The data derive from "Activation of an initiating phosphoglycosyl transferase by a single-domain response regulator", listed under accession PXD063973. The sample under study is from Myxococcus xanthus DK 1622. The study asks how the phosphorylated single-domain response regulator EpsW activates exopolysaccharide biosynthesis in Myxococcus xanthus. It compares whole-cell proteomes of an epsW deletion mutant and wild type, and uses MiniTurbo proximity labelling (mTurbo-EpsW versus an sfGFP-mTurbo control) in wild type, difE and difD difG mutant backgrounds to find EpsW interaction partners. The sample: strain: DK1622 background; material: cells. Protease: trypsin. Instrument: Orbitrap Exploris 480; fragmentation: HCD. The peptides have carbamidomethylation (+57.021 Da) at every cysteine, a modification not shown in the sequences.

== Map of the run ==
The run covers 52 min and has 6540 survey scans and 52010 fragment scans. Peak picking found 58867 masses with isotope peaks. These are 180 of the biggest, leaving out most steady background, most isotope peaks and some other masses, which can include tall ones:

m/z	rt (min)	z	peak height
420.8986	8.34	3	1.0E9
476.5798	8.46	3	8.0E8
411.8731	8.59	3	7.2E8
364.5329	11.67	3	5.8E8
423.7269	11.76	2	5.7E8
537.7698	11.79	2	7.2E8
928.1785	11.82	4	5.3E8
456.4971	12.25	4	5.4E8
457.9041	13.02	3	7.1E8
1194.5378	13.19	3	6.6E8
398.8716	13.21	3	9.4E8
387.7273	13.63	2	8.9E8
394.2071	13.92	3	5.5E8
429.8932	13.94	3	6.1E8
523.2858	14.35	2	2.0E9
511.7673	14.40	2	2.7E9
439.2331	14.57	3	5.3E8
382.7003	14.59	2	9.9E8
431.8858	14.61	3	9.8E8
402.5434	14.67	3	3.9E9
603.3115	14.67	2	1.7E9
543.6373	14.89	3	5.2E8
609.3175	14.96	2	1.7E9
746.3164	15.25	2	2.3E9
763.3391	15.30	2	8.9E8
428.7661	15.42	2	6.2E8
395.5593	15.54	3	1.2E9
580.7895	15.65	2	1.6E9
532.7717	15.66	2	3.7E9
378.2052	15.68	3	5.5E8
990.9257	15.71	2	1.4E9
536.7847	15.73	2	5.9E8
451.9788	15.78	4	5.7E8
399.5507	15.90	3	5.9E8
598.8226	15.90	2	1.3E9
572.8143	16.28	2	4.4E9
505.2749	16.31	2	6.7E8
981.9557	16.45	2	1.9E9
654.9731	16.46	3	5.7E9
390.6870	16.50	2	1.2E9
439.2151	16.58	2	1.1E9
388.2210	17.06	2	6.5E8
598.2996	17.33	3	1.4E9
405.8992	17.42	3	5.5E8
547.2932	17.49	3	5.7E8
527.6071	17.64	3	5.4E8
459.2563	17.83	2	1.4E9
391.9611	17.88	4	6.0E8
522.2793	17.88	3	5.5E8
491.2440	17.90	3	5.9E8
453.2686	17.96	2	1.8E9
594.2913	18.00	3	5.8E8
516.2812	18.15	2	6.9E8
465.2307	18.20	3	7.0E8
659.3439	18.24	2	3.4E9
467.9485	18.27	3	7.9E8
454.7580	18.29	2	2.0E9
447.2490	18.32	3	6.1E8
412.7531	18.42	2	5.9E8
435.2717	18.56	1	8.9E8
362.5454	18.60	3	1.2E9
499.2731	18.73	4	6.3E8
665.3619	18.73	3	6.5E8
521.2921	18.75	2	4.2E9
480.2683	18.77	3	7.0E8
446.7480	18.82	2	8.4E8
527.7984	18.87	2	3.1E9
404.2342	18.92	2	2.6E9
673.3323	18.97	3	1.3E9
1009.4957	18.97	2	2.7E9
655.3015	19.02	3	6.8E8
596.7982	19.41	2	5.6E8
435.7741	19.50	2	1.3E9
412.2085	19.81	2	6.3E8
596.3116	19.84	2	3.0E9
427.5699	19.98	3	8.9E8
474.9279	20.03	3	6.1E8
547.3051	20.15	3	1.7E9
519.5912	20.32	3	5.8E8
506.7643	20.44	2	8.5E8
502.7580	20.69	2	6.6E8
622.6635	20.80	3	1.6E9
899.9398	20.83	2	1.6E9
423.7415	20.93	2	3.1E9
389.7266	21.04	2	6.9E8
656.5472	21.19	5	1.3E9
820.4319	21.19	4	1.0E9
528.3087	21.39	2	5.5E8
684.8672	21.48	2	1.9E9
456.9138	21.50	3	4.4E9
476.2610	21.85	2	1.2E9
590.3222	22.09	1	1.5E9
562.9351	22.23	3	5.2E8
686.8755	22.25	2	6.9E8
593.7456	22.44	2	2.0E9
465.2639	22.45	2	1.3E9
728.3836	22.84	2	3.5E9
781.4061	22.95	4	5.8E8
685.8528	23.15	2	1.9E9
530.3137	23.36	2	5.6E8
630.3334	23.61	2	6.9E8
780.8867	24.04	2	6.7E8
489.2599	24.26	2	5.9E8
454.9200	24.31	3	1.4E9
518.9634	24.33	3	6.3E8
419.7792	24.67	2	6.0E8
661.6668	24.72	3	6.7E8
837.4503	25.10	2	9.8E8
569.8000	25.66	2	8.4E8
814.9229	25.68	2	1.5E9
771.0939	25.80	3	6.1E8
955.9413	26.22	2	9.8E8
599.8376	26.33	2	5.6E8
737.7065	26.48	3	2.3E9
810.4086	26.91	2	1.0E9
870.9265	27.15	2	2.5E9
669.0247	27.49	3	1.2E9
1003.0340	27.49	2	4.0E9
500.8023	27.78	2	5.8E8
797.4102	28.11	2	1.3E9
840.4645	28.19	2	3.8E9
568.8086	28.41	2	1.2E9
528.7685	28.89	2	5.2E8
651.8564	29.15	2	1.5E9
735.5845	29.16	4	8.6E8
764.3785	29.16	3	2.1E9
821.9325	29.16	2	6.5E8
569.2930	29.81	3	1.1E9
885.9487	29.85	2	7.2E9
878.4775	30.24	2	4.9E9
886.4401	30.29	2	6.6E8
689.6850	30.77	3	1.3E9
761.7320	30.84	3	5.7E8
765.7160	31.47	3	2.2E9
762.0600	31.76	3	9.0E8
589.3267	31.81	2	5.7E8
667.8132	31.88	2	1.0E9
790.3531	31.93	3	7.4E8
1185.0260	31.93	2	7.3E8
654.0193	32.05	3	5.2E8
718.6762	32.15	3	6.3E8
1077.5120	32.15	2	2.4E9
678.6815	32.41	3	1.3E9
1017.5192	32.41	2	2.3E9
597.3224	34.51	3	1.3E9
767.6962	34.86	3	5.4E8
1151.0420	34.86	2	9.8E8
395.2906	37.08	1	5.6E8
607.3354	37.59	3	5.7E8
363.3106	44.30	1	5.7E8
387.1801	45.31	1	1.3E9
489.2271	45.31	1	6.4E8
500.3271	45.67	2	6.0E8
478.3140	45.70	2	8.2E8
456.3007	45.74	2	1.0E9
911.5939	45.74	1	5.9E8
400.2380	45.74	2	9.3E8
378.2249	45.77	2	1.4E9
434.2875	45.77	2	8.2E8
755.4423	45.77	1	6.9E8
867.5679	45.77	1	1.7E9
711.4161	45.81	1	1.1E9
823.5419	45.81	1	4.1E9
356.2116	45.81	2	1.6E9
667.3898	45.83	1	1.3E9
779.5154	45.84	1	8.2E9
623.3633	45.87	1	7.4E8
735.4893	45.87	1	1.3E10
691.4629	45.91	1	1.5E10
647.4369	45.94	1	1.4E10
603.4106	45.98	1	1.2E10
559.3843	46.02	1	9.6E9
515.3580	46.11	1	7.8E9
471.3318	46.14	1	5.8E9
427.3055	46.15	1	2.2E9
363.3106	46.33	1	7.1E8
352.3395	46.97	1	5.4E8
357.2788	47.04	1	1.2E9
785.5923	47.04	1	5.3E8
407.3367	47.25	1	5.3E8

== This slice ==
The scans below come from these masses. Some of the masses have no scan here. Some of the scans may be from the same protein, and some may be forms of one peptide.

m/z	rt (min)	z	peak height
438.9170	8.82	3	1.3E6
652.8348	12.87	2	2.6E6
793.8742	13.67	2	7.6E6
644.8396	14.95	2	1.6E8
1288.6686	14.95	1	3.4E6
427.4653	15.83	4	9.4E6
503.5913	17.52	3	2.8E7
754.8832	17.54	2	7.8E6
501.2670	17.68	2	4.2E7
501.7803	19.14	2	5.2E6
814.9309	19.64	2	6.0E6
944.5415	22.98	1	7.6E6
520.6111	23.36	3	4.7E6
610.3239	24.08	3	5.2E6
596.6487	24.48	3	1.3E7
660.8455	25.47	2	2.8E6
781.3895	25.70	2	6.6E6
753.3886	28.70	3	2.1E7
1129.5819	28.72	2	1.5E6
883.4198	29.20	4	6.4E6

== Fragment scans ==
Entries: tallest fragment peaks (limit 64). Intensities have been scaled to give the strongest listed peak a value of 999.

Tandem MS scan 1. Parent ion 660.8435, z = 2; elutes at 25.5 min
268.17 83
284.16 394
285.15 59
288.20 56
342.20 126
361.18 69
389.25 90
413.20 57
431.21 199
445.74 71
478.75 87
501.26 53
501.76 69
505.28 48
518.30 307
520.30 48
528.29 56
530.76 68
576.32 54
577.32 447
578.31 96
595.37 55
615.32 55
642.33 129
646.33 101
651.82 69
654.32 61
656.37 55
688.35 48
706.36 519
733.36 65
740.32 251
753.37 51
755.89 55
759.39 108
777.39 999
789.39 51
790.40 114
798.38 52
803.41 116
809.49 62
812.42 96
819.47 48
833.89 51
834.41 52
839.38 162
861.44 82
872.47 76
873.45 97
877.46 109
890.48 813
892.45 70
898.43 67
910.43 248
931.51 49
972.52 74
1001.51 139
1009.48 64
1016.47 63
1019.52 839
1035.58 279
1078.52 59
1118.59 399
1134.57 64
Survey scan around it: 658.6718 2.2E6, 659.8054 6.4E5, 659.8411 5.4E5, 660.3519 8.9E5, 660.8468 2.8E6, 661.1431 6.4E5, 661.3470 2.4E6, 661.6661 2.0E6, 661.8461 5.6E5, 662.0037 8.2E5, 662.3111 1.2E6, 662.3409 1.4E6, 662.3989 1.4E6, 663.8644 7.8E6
Best match: TTVELAEGMTLR - near certain
Fragment annotation: y7 (777.39), y9 (1019.52), y8 (890.48), y6 (706.36), y10 (1118.59), b3-H2O (284.16), b4 (431.21), y9-H2O (1001.51), int VEL (342.20), y8-NH3 (873.45), y3 (389.25), y8-H2O (872.47), y8++ (445.74), b4-H2O (413.20), y2 (288.20), y9-H2O++ (501.26)

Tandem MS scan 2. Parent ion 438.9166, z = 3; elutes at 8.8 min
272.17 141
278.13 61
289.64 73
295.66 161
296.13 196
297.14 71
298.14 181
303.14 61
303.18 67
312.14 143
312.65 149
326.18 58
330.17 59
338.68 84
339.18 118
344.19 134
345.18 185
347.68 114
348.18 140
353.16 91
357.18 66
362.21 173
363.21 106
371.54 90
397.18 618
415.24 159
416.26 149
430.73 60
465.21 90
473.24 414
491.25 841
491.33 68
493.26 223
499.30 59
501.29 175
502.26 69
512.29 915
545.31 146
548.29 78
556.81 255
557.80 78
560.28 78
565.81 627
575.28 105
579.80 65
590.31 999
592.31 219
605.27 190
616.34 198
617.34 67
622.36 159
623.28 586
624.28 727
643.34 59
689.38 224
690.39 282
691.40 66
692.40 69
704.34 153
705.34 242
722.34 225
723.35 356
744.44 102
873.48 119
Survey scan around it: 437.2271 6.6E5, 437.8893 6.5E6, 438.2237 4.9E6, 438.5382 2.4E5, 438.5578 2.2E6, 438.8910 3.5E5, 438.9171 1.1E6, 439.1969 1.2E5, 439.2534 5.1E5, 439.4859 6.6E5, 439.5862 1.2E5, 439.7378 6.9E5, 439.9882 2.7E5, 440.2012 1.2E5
Best match: ALEKEKAELQR - near certain
Fragment annotation: y9++ (565.81), y9-H2O++ (556.81), y5 (616.34), y8++ (501.29), y10++ (622.36), y10+++ (415.24), y3 (416.26), y4 (545.31), y7 (873.48), y6 (744.44), y2 (303.18)

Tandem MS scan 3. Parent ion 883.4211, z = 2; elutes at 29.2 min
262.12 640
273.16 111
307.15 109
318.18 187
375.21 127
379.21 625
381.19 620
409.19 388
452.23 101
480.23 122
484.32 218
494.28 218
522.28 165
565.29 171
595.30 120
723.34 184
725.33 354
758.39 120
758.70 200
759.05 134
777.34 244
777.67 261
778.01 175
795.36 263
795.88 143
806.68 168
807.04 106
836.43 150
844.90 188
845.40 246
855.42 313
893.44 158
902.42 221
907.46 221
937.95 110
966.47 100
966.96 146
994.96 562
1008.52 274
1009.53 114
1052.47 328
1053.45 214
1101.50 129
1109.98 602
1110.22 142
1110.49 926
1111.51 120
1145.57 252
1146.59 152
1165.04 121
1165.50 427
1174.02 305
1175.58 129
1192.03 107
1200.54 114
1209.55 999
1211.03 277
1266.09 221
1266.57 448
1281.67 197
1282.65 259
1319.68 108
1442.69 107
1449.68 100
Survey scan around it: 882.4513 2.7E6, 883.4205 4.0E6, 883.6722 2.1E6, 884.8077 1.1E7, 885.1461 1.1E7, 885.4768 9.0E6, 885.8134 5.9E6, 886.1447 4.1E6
Best match: not identified

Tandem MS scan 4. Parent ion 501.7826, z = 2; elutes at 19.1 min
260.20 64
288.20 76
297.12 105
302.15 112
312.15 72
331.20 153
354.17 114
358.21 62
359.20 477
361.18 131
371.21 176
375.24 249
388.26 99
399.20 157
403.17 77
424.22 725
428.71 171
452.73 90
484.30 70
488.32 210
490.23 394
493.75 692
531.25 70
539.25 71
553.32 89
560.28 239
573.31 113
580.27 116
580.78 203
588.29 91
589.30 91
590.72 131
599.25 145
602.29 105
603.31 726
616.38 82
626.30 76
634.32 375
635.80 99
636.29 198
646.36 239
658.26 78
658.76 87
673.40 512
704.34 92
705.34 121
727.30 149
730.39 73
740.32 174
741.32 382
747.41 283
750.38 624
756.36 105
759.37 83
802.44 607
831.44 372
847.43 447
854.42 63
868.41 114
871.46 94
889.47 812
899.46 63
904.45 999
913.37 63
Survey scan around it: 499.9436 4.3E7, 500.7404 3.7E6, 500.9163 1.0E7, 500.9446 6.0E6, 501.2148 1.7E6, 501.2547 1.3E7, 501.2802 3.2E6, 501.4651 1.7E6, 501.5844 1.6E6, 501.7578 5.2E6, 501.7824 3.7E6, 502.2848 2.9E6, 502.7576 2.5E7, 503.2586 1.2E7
Best match: LSEGQLSLR - toss-up; alternatively ISEGQLSLR - toss-up
Leucine and isoleucine cannot be told apart here.
Fragment annotation (top candidate): y8 (889.47), y7 (802.44), y6 (673.40), y3 (375.24), y4 (488.32), y8-H2O (871.46), y5 (616.38), y2 (288.20), b3-H2O (312.15)
Likely also present: PGPFIEDAR, 2+, precursor 501.25. Ions: b4 (399.20), y4 (490.23), y5 (603.31), y6 (750.38), b7 (756.36), y7 (847.43), y8 (904.45)

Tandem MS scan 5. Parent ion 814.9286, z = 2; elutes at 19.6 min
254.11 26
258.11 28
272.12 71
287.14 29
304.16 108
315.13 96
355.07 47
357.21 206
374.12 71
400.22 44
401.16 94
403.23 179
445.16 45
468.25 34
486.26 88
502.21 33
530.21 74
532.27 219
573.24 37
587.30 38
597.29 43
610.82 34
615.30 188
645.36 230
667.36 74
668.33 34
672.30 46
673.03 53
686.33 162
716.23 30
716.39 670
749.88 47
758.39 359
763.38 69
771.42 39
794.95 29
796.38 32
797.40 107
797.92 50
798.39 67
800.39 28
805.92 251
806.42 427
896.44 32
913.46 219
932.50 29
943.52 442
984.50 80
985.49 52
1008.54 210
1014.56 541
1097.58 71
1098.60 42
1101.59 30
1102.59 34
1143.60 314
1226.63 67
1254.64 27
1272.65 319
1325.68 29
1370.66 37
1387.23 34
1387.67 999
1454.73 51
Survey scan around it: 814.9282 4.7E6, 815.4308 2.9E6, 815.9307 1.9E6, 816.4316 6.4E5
Best match: LKDEEAQVALEVER - near certain
Fragment annotation: y12 (1387.67), y6 (716.39), y9 (1014.56), y8 (943.52), prec-NH3++ (806.42), y13++ (758.39), y11 (1272.65), y10 (1143.60), prec-H2O++ (805.92), y5 (645.36), y4 (532.27), b8 (913.46), b3 (357.21), b5 (615.30), y3 (403.23), b6 (686.33), y2 (304.16), b4 (486.26), b9 (984.50), int DEE (374.12), b10 (1097.58), b11 (1226.63), b13 (1454.73), y13-NH3++ (749.88), int DEEA (445.16), b5-H2O (597.29), a5 (587.30), b4-H2O (468.25), b6-H2O (668.33), int KDEE (502.21), b8-NH3 (896.44), b7-H2O (796.38), y2-NH3 (287.14), b12 (1325.68), y11-H2O (1254.64)

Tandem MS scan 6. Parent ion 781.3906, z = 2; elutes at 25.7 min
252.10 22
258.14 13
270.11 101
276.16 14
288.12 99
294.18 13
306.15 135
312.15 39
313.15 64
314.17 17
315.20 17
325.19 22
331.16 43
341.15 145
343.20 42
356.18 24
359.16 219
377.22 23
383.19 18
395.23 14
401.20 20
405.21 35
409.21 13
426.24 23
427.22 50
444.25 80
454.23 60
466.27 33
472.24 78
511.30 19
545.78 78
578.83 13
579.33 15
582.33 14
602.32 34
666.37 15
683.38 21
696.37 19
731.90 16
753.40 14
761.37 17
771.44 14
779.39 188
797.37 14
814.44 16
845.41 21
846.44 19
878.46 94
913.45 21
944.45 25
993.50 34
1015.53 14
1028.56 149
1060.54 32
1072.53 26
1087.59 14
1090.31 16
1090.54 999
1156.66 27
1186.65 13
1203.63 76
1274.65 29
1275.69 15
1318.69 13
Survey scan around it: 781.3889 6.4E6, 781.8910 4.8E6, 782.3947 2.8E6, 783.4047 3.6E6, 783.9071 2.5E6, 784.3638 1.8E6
Best match: ESAALPDVPTDATFK - near certain
Fragment annotation: y10 (1090.54), b4 (359.16), y7 (779.39), b4-H2O (341.15), b3-H2O (270.11), b3 (288.12), y8 (878.46), a5 (444.25), b5 (472.24), y10++ (545.78), y11 (1203.63), b5-H2O (454.23), a4 (331.16), int SAAL (343.20), y11++ (602.32), y9 (993.50), y4 (466.27), y10-H2O (1072.53), y3-H2O (377.22), y3 (395.23), y2 (294.18), int PDVP (409.21)

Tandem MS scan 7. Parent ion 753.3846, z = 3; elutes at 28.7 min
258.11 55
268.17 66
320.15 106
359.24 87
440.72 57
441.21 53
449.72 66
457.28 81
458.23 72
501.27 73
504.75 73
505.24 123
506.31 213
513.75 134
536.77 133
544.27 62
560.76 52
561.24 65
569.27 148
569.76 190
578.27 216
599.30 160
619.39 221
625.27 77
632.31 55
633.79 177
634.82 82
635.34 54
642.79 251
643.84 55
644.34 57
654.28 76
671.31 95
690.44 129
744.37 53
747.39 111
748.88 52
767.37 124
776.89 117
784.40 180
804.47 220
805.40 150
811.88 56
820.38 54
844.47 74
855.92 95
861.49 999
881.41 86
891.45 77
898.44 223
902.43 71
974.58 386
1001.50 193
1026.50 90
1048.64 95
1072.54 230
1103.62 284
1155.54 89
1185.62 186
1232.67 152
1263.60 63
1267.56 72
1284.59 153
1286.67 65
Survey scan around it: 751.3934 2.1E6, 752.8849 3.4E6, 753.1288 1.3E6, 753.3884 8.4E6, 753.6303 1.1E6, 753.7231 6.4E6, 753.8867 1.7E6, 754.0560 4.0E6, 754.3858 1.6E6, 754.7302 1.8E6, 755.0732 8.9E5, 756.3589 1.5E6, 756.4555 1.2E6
Best match: QQREELNQEEIGNALFLAR - very likely
Fragment annotation: y8 (861.49), y9 (974.58), y10 (1103.62), b10++ (642.79), b7 (898.44), y5 (619.39), y7 (804.47), b9++ (578.27), y4 (506.31), b9-NH3++ (569.76), b6 (784.40), b10-H2O++ (633.79), b10 (1284.59), y11 (1232.67), b9-H2O++ (569.27), b8++ (513.75), y6 (690.44), b6-NH3 (767.37), b8-NH3++ (505.24), prec-H2O+++ (747.39), b5 (671.31), b8 (1026.50), b9 (1155.54), y3 (359.24), b7-NH3 (881.41), b5-NH3 (654.28), y8-NH3 (844.47), b8-H2O++ (504.75), b10-NH3 (1267.56), b7++ (449.72), b7-H2O++ (440.72), b14-NH3++ (811.88), int QE (258.11), b14++ (820.38), b7-NH3++ (441.21)

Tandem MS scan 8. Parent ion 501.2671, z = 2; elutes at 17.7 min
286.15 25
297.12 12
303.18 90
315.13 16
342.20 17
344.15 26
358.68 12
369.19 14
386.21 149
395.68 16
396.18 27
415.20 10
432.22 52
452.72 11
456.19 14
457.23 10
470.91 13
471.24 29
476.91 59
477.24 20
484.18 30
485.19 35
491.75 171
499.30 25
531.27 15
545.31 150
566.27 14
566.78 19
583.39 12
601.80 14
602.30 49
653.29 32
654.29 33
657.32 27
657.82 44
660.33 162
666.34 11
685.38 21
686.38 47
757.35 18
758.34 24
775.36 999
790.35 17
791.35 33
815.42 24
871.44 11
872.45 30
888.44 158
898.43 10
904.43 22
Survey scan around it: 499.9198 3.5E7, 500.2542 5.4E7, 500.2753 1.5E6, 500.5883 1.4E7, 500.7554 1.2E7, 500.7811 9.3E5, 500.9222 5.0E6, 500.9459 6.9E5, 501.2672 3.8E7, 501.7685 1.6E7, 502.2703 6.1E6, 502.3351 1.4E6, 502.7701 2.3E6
Best match: LIDDLEQR - near certain
Fragment annotation: y6 (775.36), y5 (660.33), y7 (888.44), y4 (545.31), y2 (303.18), y3 (432.22), int IDD (344.15), y2-NH3 (286.15), y6-NH3 (758.34), y6-H2O (757.35), b3 (342.20), y3-NH3 (415.20), b4 (457.23)

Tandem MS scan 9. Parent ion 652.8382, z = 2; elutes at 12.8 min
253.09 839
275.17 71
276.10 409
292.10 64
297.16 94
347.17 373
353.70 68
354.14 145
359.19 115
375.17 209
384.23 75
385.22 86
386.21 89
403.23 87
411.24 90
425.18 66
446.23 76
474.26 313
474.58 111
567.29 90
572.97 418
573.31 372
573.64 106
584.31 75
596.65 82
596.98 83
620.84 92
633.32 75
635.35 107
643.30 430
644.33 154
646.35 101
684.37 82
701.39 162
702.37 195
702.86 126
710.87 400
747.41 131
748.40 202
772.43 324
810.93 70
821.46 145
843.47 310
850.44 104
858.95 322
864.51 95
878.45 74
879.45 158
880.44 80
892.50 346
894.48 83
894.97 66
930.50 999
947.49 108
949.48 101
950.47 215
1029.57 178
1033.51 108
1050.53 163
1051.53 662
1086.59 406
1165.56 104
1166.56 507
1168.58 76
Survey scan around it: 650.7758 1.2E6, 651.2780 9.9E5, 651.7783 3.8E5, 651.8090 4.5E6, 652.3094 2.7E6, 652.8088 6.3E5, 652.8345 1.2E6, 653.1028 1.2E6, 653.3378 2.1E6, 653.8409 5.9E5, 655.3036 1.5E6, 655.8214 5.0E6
Best match: M(ox)AGTRAPSRWR - very likely
Fragment annotation: b3 (276.10), y9 (1086.59), y8 (1029.57), y5 (701.39), prec-NH3++ (644.33), prec-CH4SO++ (620.84)
Likely also present: HDTAMTGEATLR, 2+, precursor 651.81. Ions: b2 (253.09), b3 (354.14), b4 (425.18), y6 (646.35), y9 (949.48), y10 (1050.53), y11 (1165.56)

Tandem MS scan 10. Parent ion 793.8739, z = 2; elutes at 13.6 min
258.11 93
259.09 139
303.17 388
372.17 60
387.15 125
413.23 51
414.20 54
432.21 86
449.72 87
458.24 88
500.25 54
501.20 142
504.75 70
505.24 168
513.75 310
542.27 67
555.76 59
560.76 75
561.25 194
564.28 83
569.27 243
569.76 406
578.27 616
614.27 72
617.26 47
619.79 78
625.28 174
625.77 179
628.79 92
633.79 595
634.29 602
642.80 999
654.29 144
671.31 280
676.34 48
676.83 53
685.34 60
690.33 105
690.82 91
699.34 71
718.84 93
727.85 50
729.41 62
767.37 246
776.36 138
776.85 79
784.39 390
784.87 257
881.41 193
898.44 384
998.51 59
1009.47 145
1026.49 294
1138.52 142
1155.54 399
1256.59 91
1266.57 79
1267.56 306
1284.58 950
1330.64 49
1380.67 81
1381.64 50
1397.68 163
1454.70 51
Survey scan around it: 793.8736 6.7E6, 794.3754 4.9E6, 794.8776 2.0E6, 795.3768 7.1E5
Against scan 7, the neutral mass is about 671.40 Da lighter. The peaks in common include scan 7's b7, b7++, b8, b8++, b9, b9++, b10 and b10++. Moved by the same mass: that scan's y10 to 432.21 (y4 here).
Best match: QQREELNQEEIGN - near certain
Fragment annotation: b10++ (642.80), b10 (1284.58), b9++ (578.27), b10-NH3++ (634.29), b10-H2O++ (633.79), b9-NH3++ (569.76), b9 (1155.54), b6 (784.39), y3 (303.17), b7 (898.44), b8++ (513.75), b10-NH3 (1267.56), b8 (1026.49), b5 (671.31), prec-H2O++ (784.87), b6-NH3 (767.37), b9-H2O++ (569.27), y5 (561.25), b7-NH3 (881.41), b8-NH3++ (505.24), b11 (1397.68), b8-NH3 (1009.47), b5-NH3 (654.29), int NQEE (501.20), b9-NH3 (1138.52), int EE (259.09), int QEE (387.15), b11-H2O++ (690.33), b12-H2O++ (718.84), int QE (258.11), b11-NH3++ (690.82), a10 (1256.59), b7++ (449.72), y4 (432.21), b10-H2O (1266.57), b11++ (699.34), b8-H2O++ (504.75), b4 (542.27), a8 (998.51), y4-H2O (414.20), b3 (413.23), b12 (1454.70), b12++ (727.85), y11 (1330.64)

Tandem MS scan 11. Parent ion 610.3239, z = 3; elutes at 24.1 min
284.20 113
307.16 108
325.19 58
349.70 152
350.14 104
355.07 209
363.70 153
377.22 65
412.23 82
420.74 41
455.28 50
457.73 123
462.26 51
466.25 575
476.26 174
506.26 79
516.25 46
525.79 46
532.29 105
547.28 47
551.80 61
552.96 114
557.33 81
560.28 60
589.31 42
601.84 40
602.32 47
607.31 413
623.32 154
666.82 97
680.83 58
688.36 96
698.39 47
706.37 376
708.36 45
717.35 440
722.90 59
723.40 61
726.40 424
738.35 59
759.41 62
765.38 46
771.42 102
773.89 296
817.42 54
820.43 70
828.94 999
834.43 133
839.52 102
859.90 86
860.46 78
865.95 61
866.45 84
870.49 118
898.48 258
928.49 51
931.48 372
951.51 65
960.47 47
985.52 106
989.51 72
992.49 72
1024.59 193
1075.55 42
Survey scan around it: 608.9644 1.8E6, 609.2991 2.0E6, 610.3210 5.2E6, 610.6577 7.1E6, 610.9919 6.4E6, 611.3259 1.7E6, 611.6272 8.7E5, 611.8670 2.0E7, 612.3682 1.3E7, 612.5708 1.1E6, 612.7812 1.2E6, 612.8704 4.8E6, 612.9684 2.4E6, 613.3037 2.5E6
Best match: ATPDRFPLPQVTETTR - near certain
Fragment annotation: y14++ (828.94), y8++ (466.25), y5 (607.31), y6 (706.37), y8 (931.48), b8 (898.48), y7 (834.43), y8-NH3++ (457.73), a8 (870.49), y14+++ (552.96), y6-H2O (688.36), y4 (506.26), y14-NH3++ (820.43), y3 (377.22), y12++ M+1 (723.40), y12++ (722.90), int PQV (325.19), int PDRF (516.25)

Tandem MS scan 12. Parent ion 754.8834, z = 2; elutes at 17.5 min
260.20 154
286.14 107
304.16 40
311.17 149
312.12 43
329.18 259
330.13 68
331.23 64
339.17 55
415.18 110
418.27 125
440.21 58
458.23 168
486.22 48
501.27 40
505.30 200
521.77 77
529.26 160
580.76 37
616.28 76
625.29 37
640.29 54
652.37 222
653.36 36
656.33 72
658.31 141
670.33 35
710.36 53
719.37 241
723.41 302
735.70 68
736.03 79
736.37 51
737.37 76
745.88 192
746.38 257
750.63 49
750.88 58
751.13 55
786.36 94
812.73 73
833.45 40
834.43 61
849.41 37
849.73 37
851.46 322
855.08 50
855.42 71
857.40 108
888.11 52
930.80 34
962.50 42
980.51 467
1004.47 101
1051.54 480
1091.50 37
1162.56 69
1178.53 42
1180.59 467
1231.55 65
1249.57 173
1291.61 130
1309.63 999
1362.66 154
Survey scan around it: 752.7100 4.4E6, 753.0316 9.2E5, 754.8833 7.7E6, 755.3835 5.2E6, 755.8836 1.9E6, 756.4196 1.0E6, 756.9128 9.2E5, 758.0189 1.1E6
Best match: AKEEAEQAFSSAIK - near certain
Fragment annotation: y12 (1309.63), y10 (1051.54), y11 (1180.59), y9 (980.51), y8 (851.46), y7 (723.41), b3 (329.18), prec-NH3++ (746.38), y13++ (719.37), y6 (652.37), y5 (505.30), prec-H2O++ (745.88), b12 (1249.57), b4 (458.23), b5 (529.26), y2 (260.20), b13 (1362.66), b3-H2O (311.17), b6 (658.31), y12-H2O (1291.61), y4 (418.27), b8 (857.40), b9 (1004.47), b7 (786.36), b12-H2O++ (616.28), int EEA (330.13), b12-H2O (1231.55), y3 (331.23), y8-NH3 (834.43), b4-H2O (440.21), b6-H2O (640.29), y13-H2O++ (710.36), int EEA-H2O (312.12), y9-H2O (962.50), b11 (1178.53), a5 (501.27), y8-H2O (833.45), b11-H2O++ (580.76), b10 (1091.50), b12++ (625.29)

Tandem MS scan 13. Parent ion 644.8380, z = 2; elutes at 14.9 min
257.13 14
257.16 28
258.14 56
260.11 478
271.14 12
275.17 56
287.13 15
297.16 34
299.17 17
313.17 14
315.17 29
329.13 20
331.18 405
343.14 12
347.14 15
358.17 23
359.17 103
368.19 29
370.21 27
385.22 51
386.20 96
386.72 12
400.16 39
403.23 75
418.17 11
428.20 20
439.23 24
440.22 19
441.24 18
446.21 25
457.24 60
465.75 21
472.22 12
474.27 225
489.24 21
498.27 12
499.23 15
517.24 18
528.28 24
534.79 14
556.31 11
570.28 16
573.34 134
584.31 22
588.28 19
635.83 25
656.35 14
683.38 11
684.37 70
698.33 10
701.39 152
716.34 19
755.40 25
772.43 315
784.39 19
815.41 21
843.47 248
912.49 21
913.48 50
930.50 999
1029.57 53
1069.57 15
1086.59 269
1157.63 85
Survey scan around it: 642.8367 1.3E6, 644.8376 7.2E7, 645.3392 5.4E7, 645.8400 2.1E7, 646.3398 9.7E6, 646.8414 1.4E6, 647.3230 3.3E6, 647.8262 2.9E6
Against scan 9, the neutral mass is about 16.00 Da lighter. Shared peaks include that scan's y5, y8 and y9. Shifted by that mass: scan 9's b3 to 260.11.
Best match: MAGTRAPSRWR - near certain
Fragment annotation: b3 (260.11), y6 (772.43), y9 (1086.59), y5 (701.39), y10 (1157.63), y5-NH3 (684.37), y8 (1029.57), y6-NH3 (755.40), prec-H2O++ (635.83), b6 (588.28), b6-H2O (570.28), b5-H2O (499.23), y9-NH3 (1069.57), y9-H2O++ (534.79), y6++ (386.72), b4-H2O (343.14), y5-H2O (683.38)

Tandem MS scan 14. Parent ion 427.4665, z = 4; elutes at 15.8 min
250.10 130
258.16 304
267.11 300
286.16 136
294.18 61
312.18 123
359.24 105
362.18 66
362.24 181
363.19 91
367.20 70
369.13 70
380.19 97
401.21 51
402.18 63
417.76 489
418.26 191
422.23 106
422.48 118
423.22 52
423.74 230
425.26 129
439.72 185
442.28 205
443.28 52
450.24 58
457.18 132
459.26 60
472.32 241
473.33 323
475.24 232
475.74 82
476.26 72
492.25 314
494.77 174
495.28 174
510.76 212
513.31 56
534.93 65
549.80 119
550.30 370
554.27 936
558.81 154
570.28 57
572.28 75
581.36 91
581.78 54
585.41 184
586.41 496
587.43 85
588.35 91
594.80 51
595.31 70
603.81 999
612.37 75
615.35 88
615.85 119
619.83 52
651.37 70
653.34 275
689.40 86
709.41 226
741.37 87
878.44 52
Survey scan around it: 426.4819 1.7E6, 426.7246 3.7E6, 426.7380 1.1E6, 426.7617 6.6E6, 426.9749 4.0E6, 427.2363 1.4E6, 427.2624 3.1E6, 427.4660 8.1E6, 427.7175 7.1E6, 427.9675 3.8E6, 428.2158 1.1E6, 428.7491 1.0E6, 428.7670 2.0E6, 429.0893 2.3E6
Best match: unassigned

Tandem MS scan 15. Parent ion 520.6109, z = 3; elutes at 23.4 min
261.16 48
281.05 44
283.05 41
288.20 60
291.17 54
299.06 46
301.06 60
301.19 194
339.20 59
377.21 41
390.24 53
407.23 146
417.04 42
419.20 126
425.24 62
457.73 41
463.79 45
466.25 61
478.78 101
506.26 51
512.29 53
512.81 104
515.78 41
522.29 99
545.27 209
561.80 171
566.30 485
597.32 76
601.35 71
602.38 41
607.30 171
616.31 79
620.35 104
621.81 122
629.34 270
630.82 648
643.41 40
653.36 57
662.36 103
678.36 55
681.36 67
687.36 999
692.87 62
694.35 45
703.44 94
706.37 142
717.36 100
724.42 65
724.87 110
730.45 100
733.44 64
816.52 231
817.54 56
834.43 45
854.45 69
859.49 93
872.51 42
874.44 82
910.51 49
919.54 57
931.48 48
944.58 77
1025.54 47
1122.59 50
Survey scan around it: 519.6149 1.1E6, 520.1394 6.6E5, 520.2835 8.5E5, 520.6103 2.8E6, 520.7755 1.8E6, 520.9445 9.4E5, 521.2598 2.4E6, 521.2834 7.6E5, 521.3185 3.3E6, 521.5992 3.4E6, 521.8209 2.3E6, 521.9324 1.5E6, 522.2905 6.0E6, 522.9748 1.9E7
Relative to scan 11, this peptide measures about 269.14 Da lighter. Shared peaks include that scan's y3, y4, y5, y6, y7, y8 and y8++. Moved by the same mass: that scan's b8 to 629.34 (b5 here).
Best match: DRFPLPQVTETTR - very likely
Fragment annotation: b5 (629.34), y5 (607.30), y6 (706.37), b3 (419.20), a5 (601.35), b7 (854.45), y8++ (466.25), y4 (506.26), y8 (931.48), y7 (834.43), y8-NH3++ (457.73), y3 (377.21)

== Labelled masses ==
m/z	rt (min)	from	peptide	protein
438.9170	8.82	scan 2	ALEKEKAELQR	FliJ family protein (Q1D9L0)
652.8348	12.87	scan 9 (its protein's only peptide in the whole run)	M(ox)AGTRAPSRWR	Transglutaminase-like superfamily domain protein (Q1D717) (rests on one peptide)
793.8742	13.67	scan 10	QQREELNQEEIGN	FliJ family protein (Q1D9L0)
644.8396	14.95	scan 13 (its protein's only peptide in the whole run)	MAGTRAPSRWR	Transglutaminase-like superfamily domain protein (Q1D717) (rests on one peptide)
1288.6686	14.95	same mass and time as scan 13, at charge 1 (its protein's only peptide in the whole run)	MAGTRAPSRWR	Transglutaminase-like superfamily domain protein (Q1D717) (rests on one peptide)
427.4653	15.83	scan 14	unlabelled	-
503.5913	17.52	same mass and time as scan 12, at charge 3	AKEEAEQAFSSAIK	FliJ family protein (Q1D9L0)
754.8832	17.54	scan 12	AKEEAEQAFSSAIK	FliJ family protein (Q1D9L0)
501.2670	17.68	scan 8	LIDDLEQR	FliJ family protein (Q1D9L0)
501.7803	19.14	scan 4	LSEGQLSLR (I or L uncertain)	Uncharacterized protein (Q1D989)
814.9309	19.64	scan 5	LKDEEAQVALEVER	FliJ family protein (Q1D9L0)
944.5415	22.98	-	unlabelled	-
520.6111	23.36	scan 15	DRFPLPQVTETTR	lipA
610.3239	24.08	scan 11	ATPDRFPLPQVTETTR	lipA
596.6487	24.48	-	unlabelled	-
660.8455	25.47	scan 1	TTVELAEGMTLR	Uncharacterized protein (Q1D989)
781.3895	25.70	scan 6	ESAALPDVPTDATFK	Lipoprotein (Q1CY79)
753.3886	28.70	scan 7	QQREELNQEEIGNALFLAR	FliJ family protein (Q1D9L0)
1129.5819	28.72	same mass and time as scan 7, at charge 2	QQREELNQEEIGNALFLAR	FliJ family protein (Q1D9L0)
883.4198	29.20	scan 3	unlabelled	-

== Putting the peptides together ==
- Scans 1 and 4: 2 peptides of Uncharacterized protein (MXAN_2565, Q1D989). These scans cover residues 147-167 of its 267 residues.
- Scans 2, 5, 7, 8, 10 and 12: 6 peptides of FliJ family protein (MXAN_2443, Q1D9L0). These scans cover residues 16-48, 83-96 and 141-159 of its 162 residues.
- Scans 11 and 15: 2 peptides of Lipoyl synthase (lipA, A0AAE6G1D2). These scans cover residues 2-17 of its 309 residues.